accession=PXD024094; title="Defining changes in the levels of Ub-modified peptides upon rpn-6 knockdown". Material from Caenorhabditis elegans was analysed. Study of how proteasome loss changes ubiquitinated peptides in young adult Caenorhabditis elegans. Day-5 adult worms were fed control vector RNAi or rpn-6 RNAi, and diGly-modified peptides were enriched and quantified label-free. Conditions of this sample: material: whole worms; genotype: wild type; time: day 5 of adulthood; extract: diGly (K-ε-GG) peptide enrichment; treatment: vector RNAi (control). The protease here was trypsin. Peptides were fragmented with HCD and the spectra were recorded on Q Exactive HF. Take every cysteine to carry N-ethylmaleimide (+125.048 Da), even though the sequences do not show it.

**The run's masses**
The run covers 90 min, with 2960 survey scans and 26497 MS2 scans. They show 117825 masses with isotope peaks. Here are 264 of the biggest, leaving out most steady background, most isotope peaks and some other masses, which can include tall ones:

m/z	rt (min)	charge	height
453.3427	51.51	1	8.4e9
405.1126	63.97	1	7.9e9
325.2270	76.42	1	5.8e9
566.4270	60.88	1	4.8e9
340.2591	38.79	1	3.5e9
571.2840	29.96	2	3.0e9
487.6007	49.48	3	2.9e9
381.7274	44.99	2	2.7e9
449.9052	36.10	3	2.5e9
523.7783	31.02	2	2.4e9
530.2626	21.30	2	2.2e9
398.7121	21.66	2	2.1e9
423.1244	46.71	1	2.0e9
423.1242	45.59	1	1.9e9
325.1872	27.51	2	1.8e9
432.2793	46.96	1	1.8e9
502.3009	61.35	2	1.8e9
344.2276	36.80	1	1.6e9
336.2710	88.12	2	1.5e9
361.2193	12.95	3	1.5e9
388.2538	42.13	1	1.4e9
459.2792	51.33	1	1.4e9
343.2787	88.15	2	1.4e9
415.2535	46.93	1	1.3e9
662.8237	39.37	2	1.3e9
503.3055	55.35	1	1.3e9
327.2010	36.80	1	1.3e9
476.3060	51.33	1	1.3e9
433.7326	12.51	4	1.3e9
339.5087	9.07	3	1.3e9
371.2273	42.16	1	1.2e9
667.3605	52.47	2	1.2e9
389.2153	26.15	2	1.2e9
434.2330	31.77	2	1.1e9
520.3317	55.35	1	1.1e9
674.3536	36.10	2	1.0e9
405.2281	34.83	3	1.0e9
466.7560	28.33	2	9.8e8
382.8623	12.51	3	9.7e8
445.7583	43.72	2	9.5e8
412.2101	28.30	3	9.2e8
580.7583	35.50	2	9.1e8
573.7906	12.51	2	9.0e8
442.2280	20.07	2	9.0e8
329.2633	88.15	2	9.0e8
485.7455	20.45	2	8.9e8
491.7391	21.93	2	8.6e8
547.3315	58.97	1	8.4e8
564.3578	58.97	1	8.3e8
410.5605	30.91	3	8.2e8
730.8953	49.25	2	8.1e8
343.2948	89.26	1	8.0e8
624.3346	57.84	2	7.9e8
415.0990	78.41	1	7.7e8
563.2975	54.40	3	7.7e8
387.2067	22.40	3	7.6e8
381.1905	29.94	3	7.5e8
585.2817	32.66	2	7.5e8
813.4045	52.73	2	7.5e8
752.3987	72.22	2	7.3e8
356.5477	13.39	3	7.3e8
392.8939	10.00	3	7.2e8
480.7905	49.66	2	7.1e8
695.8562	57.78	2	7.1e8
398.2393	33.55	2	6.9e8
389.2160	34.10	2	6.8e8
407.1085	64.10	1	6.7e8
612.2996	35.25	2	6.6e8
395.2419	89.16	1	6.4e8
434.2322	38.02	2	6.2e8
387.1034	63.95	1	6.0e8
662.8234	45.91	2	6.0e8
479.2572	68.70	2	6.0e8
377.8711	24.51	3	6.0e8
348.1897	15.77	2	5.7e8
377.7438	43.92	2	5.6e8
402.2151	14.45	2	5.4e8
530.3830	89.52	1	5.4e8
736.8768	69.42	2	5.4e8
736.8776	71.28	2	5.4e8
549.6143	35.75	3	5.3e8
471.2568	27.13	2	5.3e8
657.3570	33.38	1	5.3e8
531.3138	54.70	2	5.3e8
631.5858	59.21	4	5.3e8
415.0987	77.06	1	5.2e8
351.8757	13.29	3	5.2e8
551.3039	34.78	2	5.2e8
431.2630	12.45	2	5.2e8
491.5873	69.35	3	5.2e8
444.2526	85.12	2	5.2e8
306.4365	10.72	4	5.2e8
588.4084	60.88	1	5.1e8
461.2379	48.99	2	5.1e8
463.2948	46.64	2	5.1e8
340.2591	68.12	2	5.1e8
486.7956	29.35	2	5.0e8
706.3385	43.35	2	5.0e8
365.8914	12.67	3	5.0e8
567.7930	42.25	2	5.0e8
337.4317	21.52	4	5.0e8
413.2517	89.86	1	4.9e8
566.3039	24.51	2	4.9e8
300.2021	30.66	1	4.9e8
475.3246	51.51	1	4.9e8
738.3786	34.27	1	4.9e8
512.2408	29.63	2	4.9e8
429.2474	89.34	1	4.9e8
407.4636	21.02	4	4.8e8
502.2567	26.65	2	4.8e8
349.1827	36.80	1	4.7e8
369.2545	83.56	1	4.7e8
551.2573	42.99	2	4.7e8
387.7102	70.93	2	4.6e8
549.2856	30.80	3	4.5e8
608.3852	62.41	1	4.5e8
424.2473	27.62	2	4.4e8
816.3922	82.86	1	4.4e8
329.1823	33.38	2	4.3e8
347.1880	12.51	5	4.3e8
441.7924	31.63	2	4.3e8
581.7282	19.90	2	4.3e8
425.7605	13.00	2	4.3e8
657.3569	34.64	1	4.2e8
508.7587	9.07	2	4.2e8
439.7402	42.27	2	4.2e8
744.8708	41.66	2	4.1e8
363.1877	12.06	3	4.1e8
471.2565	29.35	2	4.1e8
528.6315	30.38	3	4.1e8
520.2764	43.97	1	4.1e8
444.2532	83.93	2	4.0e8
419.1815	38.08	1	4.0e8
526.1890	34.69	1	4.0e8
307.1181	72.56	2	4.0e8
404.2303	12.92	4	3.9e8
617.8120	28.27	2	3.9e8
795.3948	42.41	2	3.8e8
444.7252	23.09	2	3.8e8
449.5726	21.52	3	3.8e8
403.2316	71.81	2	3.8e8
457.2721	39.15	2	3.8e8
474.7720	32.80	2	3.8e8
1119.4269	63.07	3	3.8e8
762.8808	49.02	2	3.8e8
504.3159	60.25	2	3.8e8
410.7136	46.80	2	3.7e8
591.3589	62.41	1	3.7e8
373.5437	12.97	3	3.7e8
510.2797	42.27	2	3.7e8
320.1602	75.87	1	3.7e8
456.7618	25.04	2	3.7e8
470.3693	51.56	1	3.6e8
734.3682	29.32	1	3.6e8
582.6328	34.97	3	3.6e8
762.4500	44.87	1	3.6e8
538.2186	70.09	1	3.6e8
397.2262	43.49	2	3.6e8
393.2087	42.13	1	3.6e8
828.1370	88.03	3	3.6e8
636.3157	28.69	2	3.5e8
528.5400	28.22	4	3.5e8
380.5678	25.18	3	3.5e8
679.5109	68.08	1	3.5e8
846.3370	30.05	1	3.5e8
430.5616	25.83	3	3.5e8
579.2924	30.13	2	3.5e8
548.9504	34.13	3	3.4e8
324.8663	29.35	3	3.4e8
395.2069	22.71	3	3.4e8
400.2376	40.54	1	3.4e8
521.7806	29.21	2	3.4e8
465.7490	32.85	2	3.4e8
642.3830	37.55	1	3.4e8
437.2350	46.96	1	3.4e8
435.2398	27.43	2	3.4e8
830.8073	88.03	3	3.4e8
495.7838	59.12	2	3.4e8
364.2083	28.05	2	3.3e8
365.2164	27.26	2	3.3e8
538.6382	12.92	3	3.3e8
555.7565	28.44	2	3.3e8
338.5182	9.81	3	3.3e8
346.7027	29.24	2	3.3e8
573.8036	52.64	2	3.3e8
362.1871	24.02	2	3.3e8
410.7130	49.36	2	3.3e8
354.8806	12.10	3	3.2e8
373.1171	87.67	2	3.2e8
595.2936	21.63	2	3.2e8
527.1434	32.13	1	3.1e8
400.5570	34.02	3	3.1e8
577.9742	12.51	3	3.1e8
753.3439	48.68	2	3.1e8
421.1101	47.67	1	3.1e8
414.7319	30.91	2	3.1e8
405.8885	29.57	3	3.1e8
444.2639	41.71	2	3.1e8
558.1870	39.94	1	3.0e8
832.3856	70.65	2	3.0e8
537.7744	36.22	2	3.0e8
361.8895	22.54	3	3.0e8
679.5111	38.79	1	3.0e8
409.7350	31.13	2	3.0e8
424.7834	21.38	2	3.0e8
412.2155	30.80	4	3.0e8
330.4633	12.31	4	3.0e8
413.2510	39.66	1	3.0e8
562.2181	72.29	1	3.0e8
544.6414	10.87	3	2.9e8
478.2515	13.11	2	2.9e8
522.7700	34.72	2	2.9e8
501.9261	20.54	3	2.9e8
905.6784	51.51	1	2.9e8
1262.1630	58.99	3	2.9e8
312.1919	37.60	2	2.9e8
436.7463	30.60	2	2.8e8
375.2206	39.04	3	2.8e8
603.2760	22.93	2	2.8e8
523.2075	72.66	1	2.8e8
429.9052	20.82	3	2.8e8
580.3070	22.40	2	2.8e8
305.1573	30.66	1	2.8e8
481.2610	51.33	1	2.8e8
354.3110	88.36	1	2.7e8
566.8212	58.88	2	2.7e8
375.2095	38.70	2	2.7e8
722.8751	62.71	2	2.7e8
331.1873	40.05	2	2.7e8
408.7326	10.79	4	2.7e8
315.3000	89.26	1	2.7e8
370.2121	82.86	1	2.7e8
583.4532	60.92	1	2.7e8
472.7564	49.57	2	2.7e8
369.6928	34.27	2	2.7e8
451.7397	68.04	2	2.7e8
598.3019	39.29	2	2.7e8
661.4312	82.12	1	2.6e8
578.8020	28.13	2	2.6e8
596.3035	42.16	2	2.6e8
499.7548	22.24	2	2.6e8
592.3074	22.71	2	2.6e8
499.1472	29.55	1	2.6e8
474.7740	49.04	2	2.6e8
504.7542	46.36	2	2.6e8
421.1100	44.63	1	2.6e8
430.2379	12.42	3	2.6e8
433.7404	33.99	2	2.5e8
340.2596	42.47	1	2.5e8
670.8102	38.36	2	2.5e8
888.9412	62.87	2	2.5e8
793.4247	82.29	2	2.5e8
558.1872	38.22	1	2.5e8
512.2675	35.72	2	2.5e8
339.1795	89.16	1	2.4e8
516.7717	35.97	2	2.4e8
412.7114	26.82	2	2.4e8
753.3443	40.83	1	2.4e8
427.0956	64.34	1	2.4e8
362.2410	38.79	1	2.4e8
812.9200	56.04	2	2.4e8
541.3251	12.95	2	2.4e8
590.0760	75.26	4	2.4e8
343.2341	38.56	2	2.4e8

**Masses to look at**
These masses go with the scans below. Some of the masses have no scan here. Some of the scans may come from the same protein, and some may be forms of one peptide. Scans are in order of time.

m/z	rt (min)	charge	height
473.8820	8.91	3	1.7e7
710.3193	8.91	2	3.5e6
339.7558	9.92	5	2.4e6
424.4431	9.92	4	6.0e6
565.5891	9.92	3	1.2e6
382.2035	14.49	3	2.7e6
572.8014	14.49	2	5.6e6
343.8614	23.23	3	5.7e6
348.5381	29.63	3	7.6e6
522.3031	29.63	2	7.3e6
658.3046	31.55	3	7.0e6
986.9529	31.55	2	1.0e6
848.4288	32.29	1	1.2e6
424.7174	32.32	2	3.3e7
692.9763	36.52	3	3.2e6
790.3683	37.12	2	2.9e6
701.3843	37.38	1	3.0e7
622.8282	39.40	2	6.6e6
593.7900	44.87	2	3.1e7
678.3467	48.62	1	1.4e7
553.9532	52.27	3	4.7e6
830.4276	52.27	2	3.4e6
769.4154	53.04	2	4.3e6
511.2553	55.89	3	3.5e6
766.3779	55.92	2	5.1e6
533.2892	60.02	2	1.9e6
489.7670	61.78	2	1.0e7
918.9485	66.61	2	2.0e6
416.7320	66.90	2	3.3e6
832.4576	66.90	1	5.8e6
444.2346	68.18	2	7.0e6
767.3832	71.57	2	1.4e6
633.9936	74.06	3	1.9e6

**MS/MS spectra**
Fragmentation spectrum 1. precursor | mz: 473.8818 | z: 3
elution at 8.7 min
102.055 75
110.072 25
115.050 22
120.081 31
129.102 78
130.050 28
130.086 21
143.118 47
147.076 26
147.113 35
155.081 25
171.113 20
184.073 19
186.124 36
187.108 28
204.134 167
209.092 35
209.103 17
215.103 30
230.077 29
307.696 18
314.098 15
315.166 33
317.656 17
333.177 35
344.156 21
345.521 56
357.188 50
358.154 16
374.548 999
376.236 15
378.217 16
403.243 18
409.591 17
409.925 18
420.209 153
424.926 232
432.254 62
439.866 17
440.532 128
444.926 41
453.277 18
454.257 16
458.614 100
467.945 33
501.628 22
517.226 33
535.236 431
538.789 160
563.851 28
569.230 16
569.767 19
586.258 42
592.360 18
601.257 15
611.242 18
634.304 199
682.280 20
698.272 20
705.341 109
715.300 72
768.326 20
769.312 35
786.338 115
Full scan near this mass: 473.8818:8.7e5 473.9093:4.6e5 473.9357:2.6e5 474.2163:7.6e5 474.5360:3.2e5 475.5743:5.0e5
Ions assigned:
m/z 147.113: y1 +K
m/z 204.134: y2 +G
m/z 333.177: y3 +E
m/z 420.209: y4 +S
m/z 535.236: y5 +D
m/z 634.304: y6 +V
m/z 317.656: y6++
m/z 705.341: y7 +A
m/z 357.188: b2 +NK(+114.04)
m/z 586.258: b4 +ND
m/z 715.300: b5 +E
m/z 358.154: b5++
m/z 786.338: b6 +A
m/z 129.102: y1-H2O
m/z 130.086: y1-NH3
m/z 186.124: y2-H2O
m/z 187.108: y2-NH3
m/z 315.166: y3-H2O
m/z 517.226: y5-H2O
m/z 569.230: b4-NH3
m/z 698.272: b5-NH3
m/z 768.326: b6-H2O
m/z 769.312: b6-NH3
m/z 601.257: internal-K(+114.04)NDE
m/z 102.055: Imm-E
Suggested sequence: NK(+114.04)NDEAVDSEGK (prob. 99%)

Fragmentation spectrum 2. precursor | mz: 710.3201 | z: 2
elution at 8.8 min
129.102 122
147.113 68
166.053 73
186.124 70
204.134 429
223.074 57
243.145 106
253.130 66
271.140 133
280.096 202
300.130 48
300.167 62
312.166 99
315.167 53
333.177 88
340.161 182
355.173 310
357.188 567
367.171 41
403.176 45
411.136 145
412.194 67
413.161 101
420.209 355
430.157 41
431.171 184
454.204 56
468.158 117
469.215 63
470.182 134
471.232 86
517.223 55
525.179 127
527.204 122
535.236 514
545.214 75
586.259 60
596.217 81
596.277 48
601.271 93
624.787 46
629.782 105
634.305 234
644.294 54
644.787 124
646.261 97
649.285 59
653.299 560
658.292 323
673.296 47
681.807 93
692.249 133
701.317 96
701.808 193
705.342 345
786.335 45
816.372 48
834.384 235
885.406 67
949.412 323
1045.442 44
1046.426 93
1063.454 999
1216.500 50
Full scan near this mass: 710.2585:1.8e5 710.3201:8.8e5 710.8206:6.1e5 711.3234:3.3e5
Same neutral mass as scan 1, at another charge and at about the same time. The peaks in common include that scan's b6, y1, y2, y3, y4, y5, y6 and y7.
Ions assigned:
m/z 147.113: y1 +K
m/z 204.134: y2 +G
m/z 333.177: y3 +E
m/z 420.209: y4 +S
m/z 535.236: y5 +D
m/z 634.305: y6 +V
m/z 705.342: y7 +A
m/z 834.384: y8 +E
m/z 949.412: y9 +D
m/z 1063.454: y10 +N
m/z 653.299: y11++ +K(+114.04)
m/z 357.188: b2 +NK(+114.04)
m/z 471.232: b3 +N
m/z 586.259: b4 +D
m/z 786.335: b6 +EA
m/z 885.406: b7 +V
m/z 1216.500: b10 +DSE
m/z 129.102: y1-H2O
m/z 186.124: y2-H2O
m/z 315.167: y3-H2O
m/z 517.223: y5-H2O
m/z 816.372: y8-H2O
m/z 1045.442: y10-H2O
m/z 1046.426: y10-NH3
m/z 644.294: y11-H2O++
m/z 644.787: y11-NH3++
m/z 340.161: b2-NH3
m/z 454.204: b3-NH3
m/z 701.317: prec-H2O++
m/z 701.808: prec-NH3++
m/z 430.157: internal-NDEA
Suggested sequence: NK(+114.04)NDEAVDSEGK (prob. 99%)

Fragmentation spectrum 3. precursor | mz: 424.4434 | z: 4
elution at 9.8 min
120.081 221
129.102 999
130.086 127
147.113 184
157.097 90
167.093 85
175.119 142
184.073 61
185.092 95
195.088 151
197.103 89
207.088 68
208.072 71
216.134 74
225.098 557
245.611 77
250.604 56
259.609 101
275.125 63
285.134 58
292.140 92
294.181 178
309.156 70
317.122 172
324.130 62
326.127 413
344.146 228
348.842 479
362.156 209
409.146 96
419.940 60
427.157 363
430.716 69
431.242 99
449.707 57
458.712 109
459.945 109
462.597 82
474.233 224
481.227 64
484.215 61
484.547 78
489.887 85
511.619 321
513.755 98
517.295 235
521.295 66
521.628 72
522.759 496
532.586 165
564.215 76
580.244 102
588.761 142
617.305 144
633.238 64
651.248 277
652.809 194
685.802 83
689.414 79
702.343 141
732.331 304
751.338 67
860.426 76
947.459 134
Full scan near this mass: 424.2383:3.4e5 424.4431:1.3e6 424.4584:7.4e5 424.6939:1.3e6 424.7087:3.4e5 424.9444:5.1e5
Ions assigned:
m/z 147.113: y1 +K
m/z 294.181: y2 +F
m/z 431.242: y3 +H
m/z 617.305: y5 +GE
m/z 309.156: y5++
m/z 732.331: y6 +D
m/z 860.426: y7 +K
m/z 430.716: y7++
m/z 947.459: y8 +S
m/z 474.233: y8++
m/z 522.759: y9++ +P
m/z 348.842: y9+++
m/z 225.098: b2 +SH
m/z 362.156: b3 +H
m/z 651.248: b6 +SSD
m/z 326.127: b6++
m/z 129.102: y1-H2O
m/z 130.086: y1-NH3
m/z 513.755: y9-H2O++
m/z 207.088: b2-H2O
m/z 344.146: b3-H2O
m/z 259.609: b5-H2O++
m/z 633.238: b6-H2O
m/z 317.122: b6-H2O++
m/z 197.103: a2
m/z 419.940: prec-H2O++++
m/z 157.097: internal-PS-CO
m/z 185.092: internal-PS
m/z 216.134: internal-SK
m/z 275.125: internal-HH
m/z 285.134: internal-HF
m/z 324.130: internal-GEH
m/z 427.157: internal-HSSD
m/z 120.081: Imm-F
Suggested sequence: SHHSSDPSKDGEHFK (prob. 99%)

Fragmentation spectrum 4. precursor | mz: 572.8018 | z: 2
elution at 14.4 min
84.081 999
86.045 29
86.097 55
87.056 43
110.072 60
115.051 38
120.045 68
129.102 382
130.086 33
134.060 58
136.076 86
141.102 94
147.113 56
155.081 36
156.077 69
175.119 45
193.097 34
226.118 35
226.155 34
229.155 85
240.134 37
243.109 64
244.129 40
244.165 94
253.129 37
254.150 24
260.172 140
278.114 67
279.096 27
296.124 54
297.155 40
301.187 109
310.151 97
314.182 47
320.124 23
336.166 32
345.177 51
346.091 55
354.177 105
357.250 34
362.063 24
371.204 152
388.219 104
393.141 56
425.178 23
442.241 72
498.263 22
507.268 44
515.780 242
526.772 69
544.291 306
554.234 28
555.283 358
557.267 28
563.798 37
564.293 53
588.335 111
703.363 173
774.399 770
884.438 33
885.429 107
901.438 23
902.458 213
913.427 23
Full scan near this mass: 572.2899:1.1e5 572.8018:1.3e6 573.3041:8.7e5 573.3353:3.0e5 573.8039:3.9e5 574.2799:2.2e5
Ions assigned:
m/z 147.113: y1 +K
m/z 244.165: y2 +P
m/z 301.187: y3 +G
m/z 388.219: y4 +S
m/z 588.335: y6 +SL
m/z 703.363: y7 +D
m/z 774.399: y8 +A
m/z 902.458: y9 +Q
m/z 371.204: b2 +K(+114.04)Q
m/z 442.241: b3 +A
m/z 557.267: b4 +D
m/z 901.438: b8
m/z 129.102: y1-H2O
m/z 130.086: y1-NH3
m/z 226.155: y2-H2O
m/z 885.429: y9-NH3
m/z 354.177: b2-NH3
m/z 563.798: prec-H2O++
m/z 564.293: prec-NH3++
m/z 345.177: internal-SLSG
m/z 84.081: Imm-K-NH3
m/z 86.097: Imm-L/I
Suggested sequence: K(+114.04)QADSLSGPK (prob. 99%)

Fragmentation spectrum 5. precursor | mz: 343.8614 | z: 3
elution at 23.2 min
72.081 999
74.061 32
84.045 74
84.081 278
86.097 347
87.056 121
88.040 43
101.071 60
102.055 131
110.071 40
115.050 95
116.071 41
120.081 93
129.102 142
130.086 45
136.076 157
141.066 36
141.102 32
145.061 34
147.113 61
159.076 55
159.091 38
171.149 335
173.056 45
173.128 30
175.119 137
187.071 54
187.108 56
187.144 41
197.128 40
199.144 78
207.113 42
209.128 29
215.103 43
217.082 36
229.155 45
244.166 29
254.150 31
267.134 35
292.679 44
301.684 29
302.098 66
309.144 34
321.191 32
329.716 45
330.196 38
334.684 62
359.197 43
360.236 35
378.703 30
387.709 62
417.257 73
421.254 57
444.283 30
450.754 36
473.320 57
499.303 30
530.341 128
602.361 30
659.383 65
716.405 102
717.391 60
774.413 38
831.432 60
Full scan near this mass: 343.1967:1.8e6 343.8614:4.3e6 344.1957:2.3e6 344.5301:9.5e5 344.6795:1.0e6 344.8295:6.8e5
Ions assigned:
m/z 175.119: y1 +R
m/z 417.257: y2 +K(+114.04)
m/z 530.341: y3 +L
m/z 659.383: y4 +E
m/z 330.196: y4++
m/z 716.405: y5 +G
m/z 831.432: y6 +D
m/z 199.144: b2 +VV
m/z 321.191: y4-H2O++
m/z 171.149: a2
m/z 145.061: internal-DG-CO
m/z 159.076: internal-GE-CO
m/z 173.056: internal-DG
m/z 187.071: internal-GE
m/z 187.108: internal-VD-CO
m/z 215.103: internal-VD
m/z 302.098: internal-DGE
m/z 72.081: Imm-V
m/z 84.045: Imm-E-H2O
m/z 86.097: Imm-L/I
m/z 88.040: Imm-D
m/z 102.055: Imm-E
Suggested sequence: VVDGELK(+114.04)R (prob. 99%)

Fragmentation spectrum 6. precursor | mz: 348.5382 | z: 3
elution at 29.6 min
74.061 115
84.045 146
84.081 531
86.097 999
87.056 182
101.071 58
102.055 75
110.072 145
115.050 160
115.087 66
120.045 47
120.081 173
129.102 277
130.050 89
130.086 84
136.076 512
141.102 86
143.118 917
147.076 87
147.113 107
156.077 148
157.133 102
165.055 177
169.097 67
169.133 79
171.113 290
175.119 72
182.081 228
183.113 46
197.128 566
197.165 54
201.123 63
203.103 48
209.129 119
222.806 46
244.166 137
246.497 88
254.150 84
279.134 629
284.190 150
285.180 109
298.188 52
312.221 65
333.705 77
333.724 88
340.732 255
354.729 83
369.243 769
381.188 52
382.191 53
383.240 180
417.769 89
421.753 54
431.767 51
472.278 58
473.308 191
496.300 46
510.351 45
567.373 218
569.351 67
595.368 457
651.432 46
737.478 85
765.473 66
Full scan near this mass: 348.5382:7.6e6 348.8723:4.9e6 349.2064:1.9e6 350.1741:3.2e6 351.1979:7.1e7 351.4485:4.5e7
Ions assigned:
m/z 182.081: y1 +Y
m/z 279.134: y2 +P
m/z 171.113: b2 +AV
m/z 569.351: b4 +K(+114.04)R
m/z 285.180: b4++
m/z 333.705: b5++ +P
m/z 765.473: b6 +V
m/z 383.240: b6++
m/z 431.767: b7++ +P
m/z 143.118: a2
m/z 737.478: a6
m/z 496.300: internal-K(+114.04)RP
m/z 595.368: internal-VK(+114.04)RP
m/z 136.076: Imm-Y
Suggested sequence: AVK(+114.04)RPVPY (prob. 98%)

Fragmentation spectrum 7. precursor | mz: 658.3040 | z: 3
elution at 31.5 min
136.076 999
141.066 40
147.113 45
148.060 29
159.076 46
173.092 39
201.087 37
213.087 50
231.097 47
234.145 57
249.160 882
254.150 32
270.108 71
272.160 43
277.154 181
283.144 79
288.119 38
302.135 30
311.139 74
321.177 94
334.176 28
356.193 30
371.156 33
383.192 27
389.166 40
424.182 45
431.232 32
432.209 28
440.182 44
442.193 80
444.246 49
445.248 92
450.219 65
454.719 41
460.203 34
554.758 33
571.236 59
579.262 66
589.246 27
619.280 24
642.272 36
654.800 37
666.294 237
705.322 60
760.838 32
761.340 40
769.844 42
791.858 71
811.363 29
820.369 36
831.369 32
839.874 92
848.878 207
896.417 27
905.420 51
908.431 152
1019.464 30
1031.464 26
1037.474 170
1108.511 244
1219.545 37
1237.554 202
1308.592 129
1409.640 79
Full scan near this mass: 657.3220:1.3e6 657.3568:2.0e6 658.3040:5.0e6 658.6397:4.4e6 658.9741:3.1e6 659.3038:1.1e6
Ions assigned:
m/z 147.113: y1 +K
m/z 234.145: y2 +S
m/z 321.177: y3 +S
m/z 450.219: y4 +E
m/z 579.262: y5 +E
m/z 666.294: y6 +S
m/z 908.431: y7 +K(+114.04)
m/z 454.719: y7++
m/z 1037.474: y8 +E
m/z 1108.511: y9 +A
m/z 554.758: y9++
m/z 1237.554: y10 +E
m/z 619.280: y10++
m/z 1308.592: y11 +A
m/z 654.800: y11++
m/z 1409.640: y12 +T
m/z 705.322: y12++
m/z 769.844: y13++ +E
m/z 820.369: y14++ +T
m/z 848.878: y15++ +G
m/z 905.420: y16++ +L
m/z 277.154: b2 +YL
m/z 334.176: b3 +G
m/z 432.209: y4-H2O
m/z 1019.464: y8-H2O
m/z 1219.545: y10-H2O
m/z 760.838: y13-H2O++
m/z 811.363: y14-H2O++
m/z 839.874: y15-H2O++
m/z 896.417: y16-H2O++
m/z 249.160: a2
m/z 141.066: internal-GT-H2O
m/z 159.076: internal-GT
m/z 173.092: internal-TA
m/z 201.087: internal-AE
m/z 213.087: internal-TE-H2O
m/z 231.097: internal-TE
m/z 254.150: internal-LGT-H2O
m/z 270.108: internal-GTE-H2O
m/z 272.160: internal-LGT
m/z 288.119: internal-GTE
m/z 302.135: internal-ETA
m/z 389.166: internal-GTET
m/z 136.076: Imm-Y
m/z 761.340: y13-H2O++ iso1
Suggested sequence: YLGTETAEAEK(+114.04)SEESSK (prob. 99%)

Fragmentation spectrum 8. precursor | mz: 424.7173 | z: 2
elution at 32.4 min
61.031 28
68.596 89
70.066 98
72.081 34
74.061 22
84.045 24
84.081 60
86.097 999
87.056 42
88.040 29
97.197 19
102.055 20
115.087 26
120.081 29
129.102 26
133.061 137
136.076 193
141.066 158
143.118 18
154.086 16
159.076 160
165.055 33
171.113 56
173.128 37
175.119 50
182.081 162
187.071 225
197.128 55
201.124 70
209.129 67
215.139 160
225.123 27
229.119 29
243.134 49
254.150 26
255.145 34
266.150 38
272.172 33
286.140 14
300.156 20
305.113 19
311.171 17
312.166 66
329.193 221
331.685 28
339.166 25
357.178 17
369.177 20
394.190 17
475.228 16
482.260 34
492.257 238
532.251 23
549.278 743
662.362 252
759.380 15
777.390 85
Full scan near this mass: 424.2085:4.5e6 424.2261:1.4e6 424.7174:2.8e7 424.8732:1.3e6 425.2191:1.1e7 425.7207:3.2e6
Ions assigned:
m/z 175.119: y1 +R
m/z 272.172: y2 +P
m/z 329.193: y3 +G
m/z 492.257: y4 +Y
m/z 549.278: y5 +G
m/z 662.362: y6 +L
m/z 331.685: y6++
m/z 777.390: y7 +D
m/z 187.071: b2 +AD
m/z 300.156: b3 +L
m/z 357.178: b4 +G
m/z 255.145: y2-NH3
m/z 312.166: y3-NH3
m/z 475.228: y4-NH3
m/z 532.251: y5-NH3
m/z 759.380: y7-H2O
m/z 339.166: b4-H2O
m/z 159.076: a2
m/z 143.118: internal-LG-CO
m/z 171.113: internal-LG
m/z 201.124: internal-DL-CO
m/z 229.119: internal-DL
m/z 286.140: internal-DLG
m/z 70.066: Imm-P
m/z 86.097: Imm-L/I
m/z 88.040: Imm-D
m/z 136.076: Imm-Y
Suggested sequence: ADLGYGPR (prob. 99%)

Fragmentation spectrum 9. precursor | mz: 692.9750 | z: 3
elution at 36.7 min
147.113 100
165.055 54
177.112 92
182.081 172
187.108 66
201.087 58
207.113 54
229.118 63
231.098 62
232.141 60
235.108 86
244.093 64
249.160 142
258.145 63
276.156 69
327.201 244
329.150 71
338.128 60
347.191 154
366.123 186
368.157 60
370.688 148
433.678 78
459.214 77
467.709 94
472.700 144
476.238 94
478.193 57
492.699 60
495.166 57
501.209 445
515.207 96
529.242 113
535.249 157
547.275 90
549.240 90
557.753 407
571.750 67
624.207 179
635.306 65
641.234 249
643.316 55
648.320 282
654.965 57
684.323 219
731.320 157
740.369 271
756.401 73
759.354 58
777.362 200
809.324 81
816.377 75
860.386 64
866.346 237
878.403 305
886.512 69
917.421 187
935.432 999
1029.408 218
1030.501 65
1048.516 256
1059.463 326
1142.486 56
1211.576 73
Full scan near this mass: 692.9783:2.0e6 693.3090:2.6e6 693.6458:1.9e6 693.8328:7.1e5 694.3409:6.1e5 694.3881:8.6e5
Ions assigned:
m/z 147.113: y1 +K
m/z 276.156: y2 +E
m/z 347.191: y3 +A
m/z 476.238: y4 +E
m/z 547.275: y5 +A
m/z 648.320: y6 +T
m/z 777.362: y7 +E
m/z 878.403: y8 +T
m/z 935.432: y9 +G
m/z 1048.516: y10 +L
m/z 1211.576: y11 +Y
m/z 366.123: b2 +HC
m/z 495.166: b3 +E
m/z 624.207: b4 +E
m/z 866.346: b5 +K(+114.04)
m/z 433.678: b5++
m/z 1029.408: b6 +Y
m/z 515.207: b6++
m/z 1142.486: b7 +L
m/z 571.750: b7++
m/z 258.145: y2-H2O
m/z 759.354: y7-H2O
m/z 917.421: y9-H2O
m/z 1030.501: y10-H2O
m/z 338.128: a2
m/z 201.087: internal-AE
m/z 231.098: internal-TE
m/z 535.249: internal-EK(+114.04)Y
Suggested sequence: HCEEK(+114.04)YLGTETAEAEK (prob. 99%)

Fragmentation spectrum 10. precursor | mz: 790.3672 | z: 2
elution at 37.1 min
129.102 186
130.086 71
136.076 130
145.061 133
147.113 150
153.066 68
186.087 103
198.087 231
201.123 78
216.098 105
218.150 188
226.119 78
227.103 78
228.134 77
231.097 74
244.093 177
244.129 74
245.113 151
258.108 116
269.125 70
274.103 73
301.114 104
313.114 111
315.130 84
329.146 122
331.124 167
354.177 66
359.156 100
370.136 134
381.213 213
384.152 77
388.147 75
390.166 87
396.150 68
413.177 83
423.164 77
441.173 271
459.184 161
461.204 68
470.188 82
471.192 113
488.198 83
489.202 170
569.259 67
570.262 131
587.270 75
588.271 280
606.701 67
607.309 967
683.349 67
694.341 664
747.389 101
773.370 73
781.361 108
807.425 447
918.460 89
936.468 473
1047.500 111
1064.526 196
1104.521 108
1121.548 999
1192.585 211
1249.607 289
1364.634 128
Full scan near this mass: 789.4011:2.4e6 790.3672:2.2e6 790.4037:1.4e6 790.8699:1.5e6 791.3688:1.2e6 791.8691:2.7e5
Ions assigned:
m/z 147.113: y1 +K
m/z 218.150: y2 +A
m/z 381.213: y3 +Y
m/z 607.309: y5 +PE
m/z 694.341: y6 +S
m/z 807.425: y7 +L
m/z 936.468: y8 +E
m/z 1064.526: y9 +Q
m/z 1121.548: y10 +G
m/z 1192.585: y11 +A
m/z 1249.607: y12 +G
m/z 1364.634: y13 +D
m/z 145.061: b2 +GS
m/z 216.098: b3 +A
m/z 331.124: b4 +D
m/z 388.147: b5 +G
m/z 459.184: b6 +A
m/z 129.102: y1-H2O
m/z 130.086: y1-NH3
m/z 201.123: y2-NH3
m/z 918.460: y8-H2O
m/z 1047.500: y9-NH3
m/z 1104.521: y10-NH3
m/z 198.087: b3-H2O
m/z 313.114: b4-H2O
m/z 370.136: b5-H2O
m/z 441.173: b6-H2O
m/z 781.361: prec-H2O++
m/z 186.087: internal-GQ
m/z 227.103: internal-PE
m/z 244.093: internal-ADG
m/z 258.108: internal-QE
m/z 274.103: internal-SAD
m/z 301.114: internal-DGAG
m/z 315.130: internal-GQE
m/z 390.166: internal-PEY
m/z 461.204: internal-PEYA
m/z 136.076: Imm-Y
Suggested sequence: GSADGAGQELSPEYAK (prob. 99%)

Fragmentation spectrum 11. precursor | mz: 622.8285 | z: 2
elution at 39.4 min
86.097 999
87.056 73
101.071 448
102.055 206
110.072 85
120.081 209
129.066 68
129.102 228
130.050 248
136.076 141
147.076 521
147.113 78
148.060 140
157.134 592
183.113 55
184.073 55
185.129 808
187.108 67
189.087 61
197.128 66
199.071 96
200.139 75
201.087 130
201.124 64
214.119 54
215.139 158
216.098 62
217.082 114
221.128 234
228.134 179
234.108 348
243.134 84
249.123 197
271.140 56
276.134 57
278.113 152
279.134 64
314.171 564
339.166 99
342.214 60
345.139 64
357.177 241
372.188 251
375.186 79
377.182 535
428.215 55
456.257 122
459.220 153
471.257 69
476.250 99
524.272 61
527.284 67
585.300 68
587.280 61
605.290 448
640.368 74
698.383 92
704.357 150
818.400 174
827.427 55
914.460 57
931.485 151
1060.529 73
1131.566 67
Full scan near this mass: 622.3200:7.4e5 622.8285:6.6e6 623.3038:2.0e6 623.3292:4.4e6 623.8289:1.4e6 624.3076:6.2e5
Ions assigned:
m/z 147.076: y1 +Q
m/z 234.108: y2 +S
m/z 605.290: y4 +K(+114.04)E
m/z 704.357: y5 +V
m/z 818.400: y6 +N
m/z 931.485: y7 +L
m/z 1060.529: y8 +E
m/z 1131.566: y9 +A
m/z 185.129: b2 +LA
m/z 314.171: b3 +E
m/z 640.368: b6 +LNV
m/z 129.066: y1-H2O
m/z 130.050: y1-NH3
m/z 216.098: y2-H2O
m/z 217.082: y2-NH3
m/z 345.139: y3-H2O
m/z 587.280: y4-H2O
m/z 914.460: y7-NH3
m/z 524.272: b5-NH3
m/z 157.134: a2
m/z 200.139: internal-LN-CO
m/z 201.087: internal-AE
m/z 214.119: internal-NV
m/z 215.139: internal-EL-CO
m/z 228.134: internal-LN
m/z 243.134: internal-EL
m/z 339.166: internal-ELN-H2O
m/z 342.214: internal-VK(+114.04)
m/z 357.177: internal-ELN
m/z 372.188: internal-K(+114.04)E
m/z 428.215: internal-AELN
m/z 456.257: internal-NVK(+114.04)
m/z 459.220: internal-K(+114.04)ES
m/z 471.257: internal-VK(+114.04)E
m/z 585.300: internal-NVK(+114.04)E
m/z 86.097: Imm-L/I
m/z 87.056: Imm-N
m/z 101.071: Imm-Q
m/z 102.055: Imm-E
Suggested sequence: LAELNVK(+114.04)ESQ (prob. 99%)

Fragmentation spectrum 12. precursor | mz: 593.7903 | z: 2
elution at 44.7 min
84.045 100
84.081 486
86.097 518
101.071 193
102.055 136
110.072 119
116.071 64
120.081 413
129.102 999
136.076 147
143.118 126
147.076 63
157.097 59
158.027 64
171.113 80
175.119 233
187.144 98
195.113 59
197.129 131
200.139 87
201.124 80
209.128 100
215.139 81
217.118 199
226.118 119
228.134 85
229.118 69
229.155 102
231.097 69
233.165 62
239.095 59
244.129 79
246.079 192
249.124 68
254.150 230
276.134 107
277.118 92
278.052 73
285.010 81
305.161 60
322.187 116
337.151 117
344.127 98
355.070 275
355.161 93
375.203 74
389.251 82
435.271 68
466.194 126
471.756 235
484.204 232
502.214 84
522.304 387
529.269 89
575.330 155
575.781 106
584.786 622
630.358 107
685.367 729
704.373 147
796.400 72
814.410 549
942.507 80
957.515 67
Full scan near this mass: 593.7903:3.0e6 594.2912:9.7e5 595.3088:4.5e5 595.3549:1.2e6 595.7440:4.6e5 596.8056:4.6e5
Ions assigned:
m/z 175.119: y1 +R
m/z 322.187: y2 +F
m/z 435.271: y3 +I
m/z 522.304: y4 +S
m/z 685.367: y5 +Y
m/z 814.410: y6 +E
m/z 942.507: y7 +K
m/z 471.756: y7++
m/z 529.269: y8++ +D
m/z 502.214: b4
m/z 305.161: y2-NH3
m/z 796.400: y6-H2O
m/z 355.161: b3-H2O
m/z 484.204: b4-H2O
m/z 102.055: a1
m/z 584.786: prec-H2O++
m/z 201.124: internal-SI
m/z 244.129: internal-DK
m/z 84.045: Imm-E-H2O
m/z 84.081: Imm-K-NH3
m/z 86.097: Imm-L/I
m/z 120.081: Imm-F
m/z 136.076: Imm-Y
Suggested sequence: EDKEYSIFR (prob. 99%)

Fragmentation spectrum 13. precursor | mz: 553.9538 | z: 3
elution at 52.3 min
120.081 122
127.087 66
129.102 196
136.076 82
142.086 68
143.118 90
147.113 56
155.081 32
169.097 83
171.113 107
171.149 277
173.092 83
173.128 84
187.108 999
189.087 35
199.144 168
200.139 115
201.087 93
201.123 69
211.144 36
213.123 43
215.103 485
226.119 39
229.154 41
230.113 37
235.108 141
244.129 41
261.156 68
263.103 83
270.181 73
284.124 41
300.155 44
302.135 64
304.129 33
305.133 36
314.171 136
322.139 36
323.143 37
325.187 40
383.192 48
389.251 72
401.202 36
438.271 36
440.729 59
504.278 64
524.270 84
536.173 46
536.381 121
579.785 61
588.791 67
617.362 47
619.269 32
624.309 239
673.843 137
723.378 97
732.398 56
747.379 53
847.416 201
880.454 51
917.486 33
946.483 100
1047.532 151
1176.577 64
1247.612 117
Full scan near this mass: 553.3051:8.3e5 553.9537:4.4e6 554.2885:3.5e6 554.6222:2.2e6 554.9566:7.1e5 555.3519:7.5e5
Ions assigned:
m/z 147.113: y1 +K
m/z 261.156: y2 +N
m/z 389.251: y3 +K
m/z 504.278: y4 +D
m/z 617.362: y5 +I
m/z 847.416: y7 +DD
m/z 946.483: y8 +V
m/z 1047.532: y9 +T
m/z 524.270: y9++
m/z 1176.577: y10 +E
m/z 588.791: y10++
m/z 1247.612: y11 +A
m/z 624.309: y11++
m/z 673.843: y12++ +V
m/z 723.378: y13++ +V
m/z 215.103: b2 +DV
m/z 314.171: b3 +V
m/z 129.102: y1-H2O
m/z 244.129: y2-NH3
m/z 579.785: y10-H2O++
m/z 187.108: a2
m/z 143.118: internal-VA-CO
m/z 171.113: internal-VA
m/z 171.149: internal-VV-CO
m/z 173.092: internal-AE-CO
m/z 173.128: internal-TV-CO
m/z 199.144: internal-VV
m/z 201.087: internal-AE
m/z 201.123: internal-TV
m/z 270.181: internal-VVA
m/z 284.124: internal-AET-H2O
m/z 300.155: internal-VAE
m/z 302.135: internal-AET
m/z 401.202: internal-VAET
Suggested sequence: DVVVAETVDDIDKNK (prob. 99%)

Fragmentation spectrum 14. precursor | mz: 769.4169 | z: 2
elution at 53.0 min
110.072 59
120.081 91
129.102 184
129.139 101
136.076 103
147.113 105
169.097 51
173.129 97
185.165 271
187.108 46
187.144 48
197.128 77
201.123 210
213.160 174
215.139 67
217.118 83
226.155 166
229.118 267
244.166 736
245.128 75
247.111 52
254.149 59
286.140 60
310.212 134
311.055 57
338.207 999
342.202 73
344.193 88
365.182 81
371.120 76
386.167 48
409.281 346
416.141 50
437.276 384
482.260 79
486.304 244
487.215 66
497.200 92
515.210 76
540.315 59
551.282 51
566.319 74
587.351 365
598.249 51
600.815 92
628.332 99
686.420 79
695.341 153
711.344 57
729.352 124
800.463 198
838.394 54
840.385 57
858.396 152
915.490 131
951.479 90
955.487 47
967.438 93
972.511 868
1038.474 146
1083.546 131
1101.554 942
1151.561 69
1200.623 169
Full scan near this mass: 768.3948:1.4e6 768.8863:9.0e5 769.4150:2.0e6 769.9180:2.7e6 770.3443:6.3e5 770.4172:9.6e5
Ions assigned:
m/z 147.113: y1 +K
m/z 244.166: y2 +P
m/z 486.304: y3 +K(+114.04)
m/z 587.351: y4 +T
m/z 686.420: y5 +V
m/z 800.463: y6 +N
m/z 915.490: y7 +D
m/z 972.511: y8 +G
m/z 1101.554: y9 +E
m/z 551.282: y9++
m/z 1200.623: y10 +V
m/z 600.815: y10++
m/z 338.207: b3 +(-17.03)-QIL
m/z 437.276: b4 +V
m/z 566.319: b5 +E
m/z 951.479: b9
m/z 129.102: y1-H2O
m/z 226.155: y2-H2O
m/z 955.487: y8-NH3
m/z 1083.546: y9-H2O
m/z 197.128: a2
m/z 310.212: a3
m/z 409.281: a4
m/z 173.129: internal-VT-CO
m/z 185.165: internal-LV-CO
m/z 201.123: internal-VT
m/z 213.160: internal-LV
m/z 229.118: internal-VE
m/z 286.140: internal-VEG
m/z 342.202: internal-LVE
m/z 344.193: internal-TK(+114.04)
m/z 386.167: internal-GDNV
m/z 416.141: internal-EGDN
m/z 540.315: internal-VTK(+114.04)P
Suggested sequence: (-17.03)-QILVEGDNVTK(+114.04)PK (prob. 99%)

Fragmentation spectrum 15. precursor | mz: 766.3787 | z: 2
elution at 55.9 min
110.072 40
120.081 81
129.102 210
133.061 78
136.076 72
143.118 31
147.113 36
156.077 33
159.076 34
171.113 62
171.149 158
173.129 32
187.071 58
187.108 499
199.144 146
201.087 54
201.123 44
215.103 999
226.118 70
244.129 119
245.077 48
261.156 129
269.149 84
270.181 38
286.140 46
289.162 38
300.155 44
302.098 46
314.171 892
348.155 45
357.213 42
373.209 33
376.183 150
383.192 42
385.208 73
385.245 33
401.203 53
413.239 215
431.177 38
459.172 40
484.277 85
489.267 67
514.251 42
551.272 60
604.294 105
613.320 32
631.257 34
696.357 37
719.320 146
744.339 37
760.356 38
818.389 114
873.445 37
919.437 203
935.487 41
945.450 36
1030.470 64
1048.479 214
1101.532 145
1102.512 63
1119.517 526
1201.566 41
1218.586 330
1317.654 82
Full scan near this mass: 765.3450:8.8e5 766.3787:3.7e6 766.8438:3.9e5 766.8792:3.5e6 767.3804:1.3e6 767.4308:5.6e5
Relative to scan 13, the neutral mass is about 128.10 Da lighter. Recurring here: that scan's b2 and b3. Moved by the same mass: scan 13's y2 to 133.061 (y1 here), y3 to 261.156 (y2 here), y4 to 376.183 (y3 here), y5 to 489.267 (y4 here), y7 to 719.320 (y6 here).
Ions assigned:
m/z 133.061: y1 +N
m/z 261.156: y2 +K
m/z 376.183: y3 +D
m/z 489.267: y4 +I
m/z 604.294: y5 +D
m/z 719.320: y6 +D
m/z 818.389: y7 +V
m/z 919.437: y8 +T
m/z 1048.479: y9 +E
m/z 1119.517: y10 +A
m/z 1218.586: y11 +V
m/z 1317.654: y12 +V
m/z 215.103: b2 +DV
m/z 314.171: b3 +V
m/z 413.239: b4 +V
m/z 484.277: b5 +A
m/z 613.320: b6 +E
m/z 244.129: y2-NH3
m/z 1030.470: y9-H2O
m/z 1201.566: y11-NH3
m/z 696.357: b7-H2O
m/z 187.108: a2
m/z 385.245: a4
m/z 143.118: internal-VA-CO
m/z 171.113: internal-VA
m/z 171.149: internal-VV-CO
m/z 173.129: internal-TV-CO
m/z 199.144: internal-VV
m/z 201.087: internal-AE
m/z 201.123: internal-TV
m/z 270.181: internal-VVA
m/z 300.155: internal-VAE
m/z 357.213: internal-IDK
m/z 401.203: internal-VAET
m/z 431.177: internal-TVDD
m/z 459.172: internal-DDID
Suggested sequence: DVVVAETVDDIDKN (prob. 99%)

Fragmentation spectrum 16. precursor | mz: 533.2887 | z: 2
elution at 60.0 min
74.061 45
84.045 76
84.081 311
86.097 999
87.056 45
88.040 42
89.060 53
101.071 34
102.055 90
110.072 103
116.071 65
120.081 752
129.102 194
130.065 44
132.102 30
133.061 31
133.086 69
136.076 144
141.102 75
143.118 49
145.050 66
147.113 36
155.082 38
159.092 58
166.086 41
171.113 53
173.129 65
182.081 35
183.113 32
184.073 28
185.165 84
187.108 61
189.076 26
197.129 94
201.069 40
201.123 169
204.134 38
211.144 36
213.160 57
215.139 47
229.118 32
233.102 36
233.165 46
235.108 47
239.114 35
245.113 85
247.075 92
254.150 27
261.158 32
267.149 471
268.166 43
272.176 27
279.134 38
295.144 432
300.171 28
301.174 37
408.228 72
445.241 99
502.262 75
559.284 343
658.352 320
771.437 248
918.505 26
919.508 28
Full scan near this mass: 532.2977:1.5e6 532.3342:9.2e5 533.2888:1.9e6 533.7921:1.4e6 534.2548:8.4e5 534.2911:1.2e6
Ions assigned:
m/z 147.113: y1 +K
m/z 204.134: y2 +G
m/z 445.241: y5 +PGS
m/z 502.262: y6 +G
m/z 559.284: y7 +G
m/z 658.352: y8 +V
m/z 771.437: y9 +I
m/z 918.505: y10 +F
m/z 295.144: b2 +FF
m/z 408.228: b3 +I
m/z 129.102: y1-H2O
m/z 187.108: y2-NH3
m/z 267.149: a2
m/z 155.082: internal-GP
m/z 185.165: internal-IV-CO
m/z 213.160: internal-IV
m/z 233.165: internal-FI-CO
m/z 261.158: internal-FI
m/z 84.081: Imm-K-NH3
m/z 86.097: Imm-L/I
m/z 120.081: Imm-F
m/z 919.508: y10 iso1
Suggested sequence: FFIVGGPGSGK (prob. 99%)

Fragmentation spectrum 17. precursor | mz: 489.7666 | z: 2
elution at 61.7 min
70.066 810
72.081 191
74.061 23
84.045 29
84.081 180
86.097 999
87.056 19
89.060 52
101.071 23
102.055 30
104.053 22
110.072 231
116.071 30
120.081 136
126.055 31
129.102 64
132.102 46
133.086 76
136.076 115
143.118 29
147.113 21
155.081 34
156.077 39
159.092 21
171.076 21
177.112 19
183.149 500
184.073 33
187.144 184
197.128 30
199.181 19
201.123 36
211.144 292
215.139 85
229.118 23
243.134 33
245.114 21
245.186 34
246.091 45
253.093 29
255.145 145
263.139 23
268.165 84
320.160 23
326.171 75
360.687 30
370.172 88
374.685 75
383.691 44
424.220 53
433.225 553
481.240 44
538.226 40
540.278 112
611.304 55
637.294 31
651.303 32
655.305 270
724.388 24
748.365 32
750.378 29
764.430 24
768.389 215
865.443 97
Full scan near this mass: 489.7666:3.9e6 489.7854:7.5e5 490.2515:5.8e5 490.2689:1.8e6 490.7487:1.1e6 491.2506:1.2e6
Ions assigned:
m/z 255.145: y2 +HV
m/z 370.172: y3 +D
m/z 540.278: y5 +GI
m/z 655.305: y6 +D
m/z 768.389: y7 +L
m/z 865.443: y8 +P
m/z 433.225: y8++
m/z 211.144: b2 +LP
m/z 724.388: b7
m/z 637.294: y6-H2O
m/z 750.378: y7-H2O
m/z 424.220: y8-H2O++
m/z 183.149: a2
m/z 201.123: internal-LD-CO
m/z 229.118: internal-LD
m/z 253.093: internal-DH
m/z 326.171: internal-PLD
m/z 611.304: internal-PLDGID
m/z 70.066: Imm-P
m/z 72.081: Imm-V
m/z 86.097: Imm-L/I
m/z 110.072: Imm-H
Suggested sequence: LPLDGIDHV (prob. 99%)

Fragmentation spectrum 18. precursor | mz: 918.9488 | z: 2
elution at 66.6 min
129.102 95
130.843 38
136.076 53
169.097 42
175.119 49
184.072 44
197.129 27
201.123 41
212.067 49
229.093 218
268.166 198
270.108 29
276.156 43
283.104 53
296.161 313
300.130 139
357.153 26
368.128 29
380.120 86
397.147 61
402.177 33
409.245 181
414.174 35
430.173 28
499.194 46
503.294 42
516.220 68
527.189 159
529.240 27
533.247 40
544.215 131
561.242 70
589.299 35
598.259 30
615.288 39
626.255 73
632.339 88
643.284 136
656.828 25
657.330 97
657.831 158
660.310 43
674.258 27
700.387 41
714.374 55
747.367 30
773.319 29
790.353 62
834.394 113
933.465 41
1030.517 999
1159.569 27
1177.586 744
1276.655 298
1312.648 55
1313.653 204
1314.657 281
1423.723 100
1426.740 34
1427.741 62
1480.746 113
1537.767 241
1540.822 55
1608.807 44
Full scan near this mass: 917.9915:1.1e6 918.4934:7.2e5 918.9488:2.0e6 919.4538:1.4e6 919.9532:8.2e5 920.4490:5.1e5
Ions assigned:
m/z 175.119: y1 +R
m/z 503.294: y4 +TQV
m/z 632.339: y5 +E
m/z 747.367: y6 +D
m/z 834.394: y7 +S
m/z 933.465: y8 +V
m/z 1030.517: y9 +P
m/z 1177.586: y10 +F
m/z 589.299: y10++
m/z 1276.655: y11 +V
m/z 1423.723: y12 +F
m/z 1480.746: y13 +G
m/z 1537.767: y14 +G
m/z 1608.807: y15 +A
m/z 229.093: b2 +NN
m/z 300.130: b3 +A
m/z 357.153: b4 +G
m/z 414.174: b5 +G
m/z 561.242: b6 +F
m/z 660.310: b7 +V
m/z 1159.569: y10-H2O
m/z 212.067: b2-NH3
m/z 283.104: b3-NH3
m/z 397.147: b5-NH3
m/z 544.215: b6-NH3
m/z 643.284: b7-NH3
m/z 790.353: b8-NH3
m/z 533.247: a6
m/z 197.129: internal-PV
Suggested sequence: NNAGGFVFPVSDETQVR (prob. 99%)

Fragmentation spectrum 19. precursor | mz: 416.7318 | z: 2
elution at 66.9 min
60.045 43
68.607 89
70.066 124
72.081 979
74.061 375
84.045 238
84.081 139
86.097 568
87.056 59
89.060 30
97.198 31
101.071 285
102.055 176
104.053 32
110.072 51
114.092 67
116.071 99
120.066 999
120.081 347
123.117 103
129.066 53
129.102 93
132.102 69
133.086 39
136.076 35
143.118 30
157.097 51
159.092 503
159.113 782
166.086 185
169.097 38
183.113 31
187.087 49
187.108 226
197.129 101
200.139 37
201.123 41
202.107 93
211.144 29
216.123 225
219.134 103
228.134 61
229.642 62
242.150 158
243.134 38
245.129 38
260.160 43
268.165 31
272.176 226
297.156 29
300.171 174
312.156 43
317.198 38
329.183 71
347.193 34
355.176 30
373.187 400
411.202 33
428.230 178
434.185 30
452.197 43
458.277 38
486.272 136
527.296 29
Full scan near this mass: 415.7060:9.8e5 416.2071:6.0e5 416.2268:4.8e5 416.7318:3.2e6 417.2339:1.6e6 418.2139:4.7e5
Ions assigned:
m/z 120.066: y1 +T
m/z 219.134: y2 +V
m/z 347.193: y3 +Q
m/z 187.108: b2 +SV
m/z 373.187: b3 +W
m/z 486.272: b4 +I
m/z 102.055: y1-H2O
m/z 201.123: y2-H2O
m/z 329.183: y3-H2O
m/z 169.097: b2-H2O
m/z 355.176: b3-H2O
m/z 60.045: a1
m/z 159.113: a2
m/z 458.277: a4
m/z 200.139: internal-QV-CO
m/z 228.134: internal-QV
m/z 242.150: internal-IQ
m/z 272.176: internal-WI-CO
m/z 300.171: internal-WI
m/z 428.230: internal-WIQ
m/z 527.296: internal-VWIQ
m/z 72.081: Imm-V
m/z 74.061: Imm-T
m/z 84.045: Imm-Q-NH3
m/z 86.097: Imm-L/I
m/z 101.071: Imm-Q
m/z 159.092: Imm-W
Suggested sequence: SVWIQVT (prob. 95%)

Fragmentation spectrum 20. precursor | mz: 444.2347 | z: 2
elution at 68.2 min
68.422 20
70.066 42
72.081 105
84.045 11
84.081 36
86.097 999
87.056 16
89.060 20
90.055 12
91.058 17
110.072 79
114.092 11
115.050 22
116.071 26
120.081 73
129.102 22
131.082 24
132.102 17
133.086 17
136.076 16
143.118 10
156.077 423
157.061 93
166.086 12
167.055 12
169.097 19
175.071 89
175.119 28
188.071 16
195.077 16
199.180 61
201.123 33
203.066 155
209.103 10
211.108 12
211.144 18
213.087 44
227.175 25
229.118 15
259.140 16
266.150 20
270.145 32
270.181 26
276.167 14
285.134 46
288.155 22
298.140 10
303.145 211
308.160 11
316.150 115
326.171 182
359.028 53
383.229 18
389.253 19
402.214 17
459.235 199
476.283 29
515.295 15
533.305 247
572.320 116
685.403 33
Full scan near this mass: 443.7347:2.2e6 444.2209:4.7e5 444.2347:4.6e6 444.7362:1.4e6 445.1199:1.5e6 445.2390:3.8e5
Ions assigned:
m/z 156.077: y1 +H
m/z 303.145: y2 +F
m/z 402.214: y3 +V
m/z 459.235: y4 +G
m/z 572.320: y5 +L
m/z 685.403: y6 +L
m/z 203.066: b2 +SD
m/z 316.150: b3 +L
m/z 285.134: y2-H2O
m/z 298.140: b3-H2O
m/z 175.071: a2
m/z 288.155: a3
m/z 199.180: internal-LL-CO
m/z 201.123: internal-DL-CO
m/z 227.175: internal-LL
m/z 229.118: internal-DL
m/z 270.181: internal-LGV
m/z 72.081: Imm-V
m/z 86.097: Imm-L/I
m/z 110.072: Imm-H
m/z 120.081: Imm-F
Suggested sequence: SDLLGVFH (prob. 99%)

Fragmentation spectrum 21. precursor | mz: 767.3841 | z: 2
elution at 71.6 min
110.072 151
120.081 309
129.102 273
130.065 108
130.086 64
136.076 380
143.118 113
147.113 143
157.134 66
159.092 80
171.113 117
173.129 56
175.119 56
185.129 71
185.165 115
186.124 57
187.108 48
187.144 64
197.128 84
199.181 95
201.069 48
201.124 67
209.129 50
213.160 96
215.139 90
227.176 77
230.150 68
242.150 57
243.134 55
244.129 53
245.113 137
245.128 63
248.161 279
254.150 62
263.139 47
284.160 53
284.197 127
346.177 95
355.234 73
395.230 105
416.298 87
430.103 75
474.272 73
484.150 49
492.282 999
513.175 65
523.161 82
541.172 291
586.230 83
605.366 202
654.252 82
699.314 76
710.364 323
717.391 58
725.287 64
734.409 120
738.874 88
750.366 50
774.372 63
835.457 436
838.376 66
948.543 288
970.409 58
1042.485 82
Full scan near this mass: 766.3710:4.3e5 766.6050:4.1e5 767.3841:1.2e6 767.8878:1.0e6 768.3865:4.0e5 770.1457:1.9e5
Ions assigned:
m/z 147.113: y1 +K
m/z 248.161: y2 +T
m/z 395.230: y3 +F
m/z 492.282: y4 +P
m/z 605.366: y5 +L
m/z 734.409: y6 +E
m/z 835.457: y7 +T
m/z 948.543: y8 +L
m/z 586.230: b3 +CDK(+114.04)
m/z 699.314: b4 +L
m/z 1042.485: b7 +TEL
m/z 129.102: y1-H2O
m/z 130.086: y1-NH3
m/z 230.150: y2-H2O
m/z 474.272: y4-H2O
m/z 201.069: a1
m/z 187.144: internal-LT-CO
m/z 197.128: internal-LT-H2O
m/z 215.139: internal-LT
m/z 243.134: internal-EL
m/z 245.128: internal-PF
m/z 346.177: internal-PFT
m/z 120.081: Imm-F
Suggested sequence: CDK(+114.04)LTELPFTK (prob. 99%)

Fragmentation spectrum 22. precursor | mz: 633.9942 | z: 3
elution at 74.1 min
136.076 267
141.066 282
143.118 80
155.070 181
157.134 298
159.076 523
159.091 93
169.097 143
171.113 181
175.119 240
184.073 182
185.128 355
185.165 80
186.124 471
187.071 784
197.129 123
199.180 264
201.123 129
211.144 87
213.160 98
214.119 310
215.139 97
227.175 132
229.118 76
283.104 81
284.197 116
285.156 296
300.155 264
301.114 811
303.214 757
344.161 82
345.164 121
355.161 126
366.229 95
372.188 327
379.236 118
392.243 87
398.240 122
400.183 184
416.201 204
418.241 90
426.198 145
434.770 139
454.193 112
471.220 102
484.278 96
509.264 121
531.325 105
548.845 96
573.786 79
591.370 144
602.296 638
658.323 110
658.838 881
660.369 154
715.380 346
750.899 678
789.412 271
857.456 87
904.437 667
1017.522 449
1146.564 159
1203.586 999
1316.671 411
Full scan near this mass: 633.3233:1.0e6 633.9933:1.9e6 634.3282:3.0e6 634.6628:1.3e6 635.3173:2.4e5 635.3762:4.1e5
Ions assigned:
m/z 175.119: y1 +R
m/z 303.214: y2 +K
m/z 418.241: y3 +D
m/z 531.325: y4 +L
m/z 660.369: y5 +E
m/z 789.412: y6 +E
m/z 904.437: y7 +D
m/z 1017.522: y8 +I
m/z 509.264: y8++
m/z 1146.564: y9 +E
m/z 573.786: y9++
m/z 1203.586: y10 +G
m/z 602.296: y10++
m/z 1316.671: y11 +I
m/z 658.838: y11++
m/z 715.380: y12++ +I
m/z 750.899: y13++ +A
m/z 857.456: y15++ +NV
m/z 187.071: b2 +GE
m/z 301.114: b3 +N
m/z 400.183: b4 +V
m/z 471.220: b5 +A
m/z 283.104: b3-H2O
m/z 454.193: b5-NH3
m/z 159.076: a2
m/z 372.188: a4
m/z 143.118: internal-VA-CO
m/z 157.134: internal-AI-CO
m/z 171.113: internal-VA
m/z 185.128: internal-AI
m/z 186.124: internal-NV-CO
m/z 199.180: internal-II-CO
m/z 201.123: internal-ID-CO
m/z 214.119: internal-NV
m/z 227.175: internal-II
m/z 229.118: internal-ID
m/z 284.197: internal-VAI
m/z 285.156: internal-NVA
m/z 300.155: internal-IGE
m/z 398.240: internal-NVAI
Suggested sequence: GENVAIIGEIDEELDKR (prob. 99%)

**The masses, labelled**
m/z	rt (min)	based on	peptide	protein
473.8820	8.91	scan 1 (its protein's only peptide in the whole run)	NK(+114.04)NDEAVDSEGK	ent-1 (rests on one peptide)
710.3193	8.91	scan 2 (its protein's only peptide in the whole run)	NK(+114.04)NDEAVDSEGK	ent-1 (rests on one peptide)
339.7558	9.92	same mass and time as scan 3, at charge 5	SHHSSDPSKDGEHFK	calu-1
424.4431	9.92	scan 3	SHHSSDPSKDGEHFK	calu-1
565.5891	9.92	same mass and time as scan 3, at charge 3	SHHSSDPSKDGEHFK	calu-1
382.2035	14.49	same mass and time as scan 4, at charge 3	K(+114.04)QADSLSGPK	sqst-1
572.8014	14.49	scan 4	K(+114.04)QADSLSGPK	sqst-1
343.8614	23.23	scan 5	VVDGELK(+114.04)R	rop-1
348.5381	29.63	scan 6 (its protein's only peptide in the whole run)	AVK(+114.04)RPVPY	cebp-1 (rests on one peptide)
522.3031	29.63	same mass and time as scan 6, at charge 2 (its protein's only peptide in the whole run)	AVK(+114.04)RPVPY	cebp-1 (rests on one peptide)
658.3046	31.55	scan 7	YLGTETAEAEK(+114.04)SEESSK	sqst-1
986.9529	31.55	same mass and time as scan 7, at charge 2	YLGTETAEAEK(+114.04)SEESSK	sqst-1
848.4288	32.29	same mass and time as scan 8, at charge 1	ADLGYGPR	FKBP-2
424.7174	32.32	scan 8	ADLGYGPR	FKBP-2
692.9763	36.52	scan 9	HCEEK(+114.04)YLGTETAEAEK	sqst-1
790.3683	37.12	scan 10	GSADGAGQELSPEYAK	calu-1
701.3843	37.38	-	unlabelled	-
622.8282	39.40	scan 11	LAELNVK(+114.04)ESQ	sqst-1
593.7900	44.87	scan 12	EDKEYSIFR	10 kDa heat shock protein, mitochondrial (Q965Q1)
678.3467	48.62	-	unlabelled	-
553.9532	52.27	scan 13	DVVVAETVDDIDKNK	calu-1
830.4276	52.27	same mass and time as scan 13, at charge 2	DVVVAETVDDIDKNK	calu-1
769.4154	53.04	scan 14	(-17.03)-QILVEGDNVTK(+114.04)PK	FKBP-2
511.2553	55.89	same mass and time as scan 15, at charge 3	DVVVAETVDDIDKN	calu-1
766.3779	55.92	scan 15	DVVVAETVDDIDKN	calu-1
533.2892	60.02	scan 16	FFIVGGPGSGK	F38B2.4
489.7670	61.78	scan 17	LPLDGIDHV	lec-5
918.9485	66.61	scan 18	NNAGGFVFPVSDETQVR	rop-1
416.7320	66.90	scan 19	SVWIQVT	lys-1 (or a close relative)
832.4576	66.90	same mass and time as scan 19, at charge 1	SVWIQVT	lys-1 (or a close relative)
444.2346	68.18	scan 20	SDLLGVFH	10 kDa heat shock protein, mitochondrial (Q965Q1)
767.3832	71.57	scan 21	CDK(+114.04)LTELPFTK	rop-1
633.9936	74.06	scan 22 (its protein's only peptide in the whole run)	GENVAIIGEIDEELDKR	lsm-8 (rests on one peptide)

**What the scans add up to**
- Scans 3, 10, 13 and 15: 4 peptides of Reticulocalbin-3 (calu-1, G5EBH7). These scans cover residues 17-31, 129-144 and 183-197 of its 314 residues.
- Scans 4, 7, 9 and 11: 4 peptides of ZZ-type domain-containing protein (sqst-1, Q22436). These scans cover residues 391-422 and 473-482 of its 693 residues.
- Scans 5, 18 and 21: 3 peptides of RNA-binding protein RO60 (rop-1, Q27274). These scans cover residues 43-50, 65-81 and 520-530 of its 643 residues.
- Scans 8 and 14: 2 peptides of peptidylprolyl isomerase (FKBP-2, Q27462). These scans cover residues 6-18 and 79-86 of its 108 residues.
- Scans 12 and 20: 2 peptides of 10 kDa heat shock protein, mitochondrial (CELE_Y22D7AL.10, Q965Q1). These scans cover residues 91-99 and 101-108 of its 108 residues.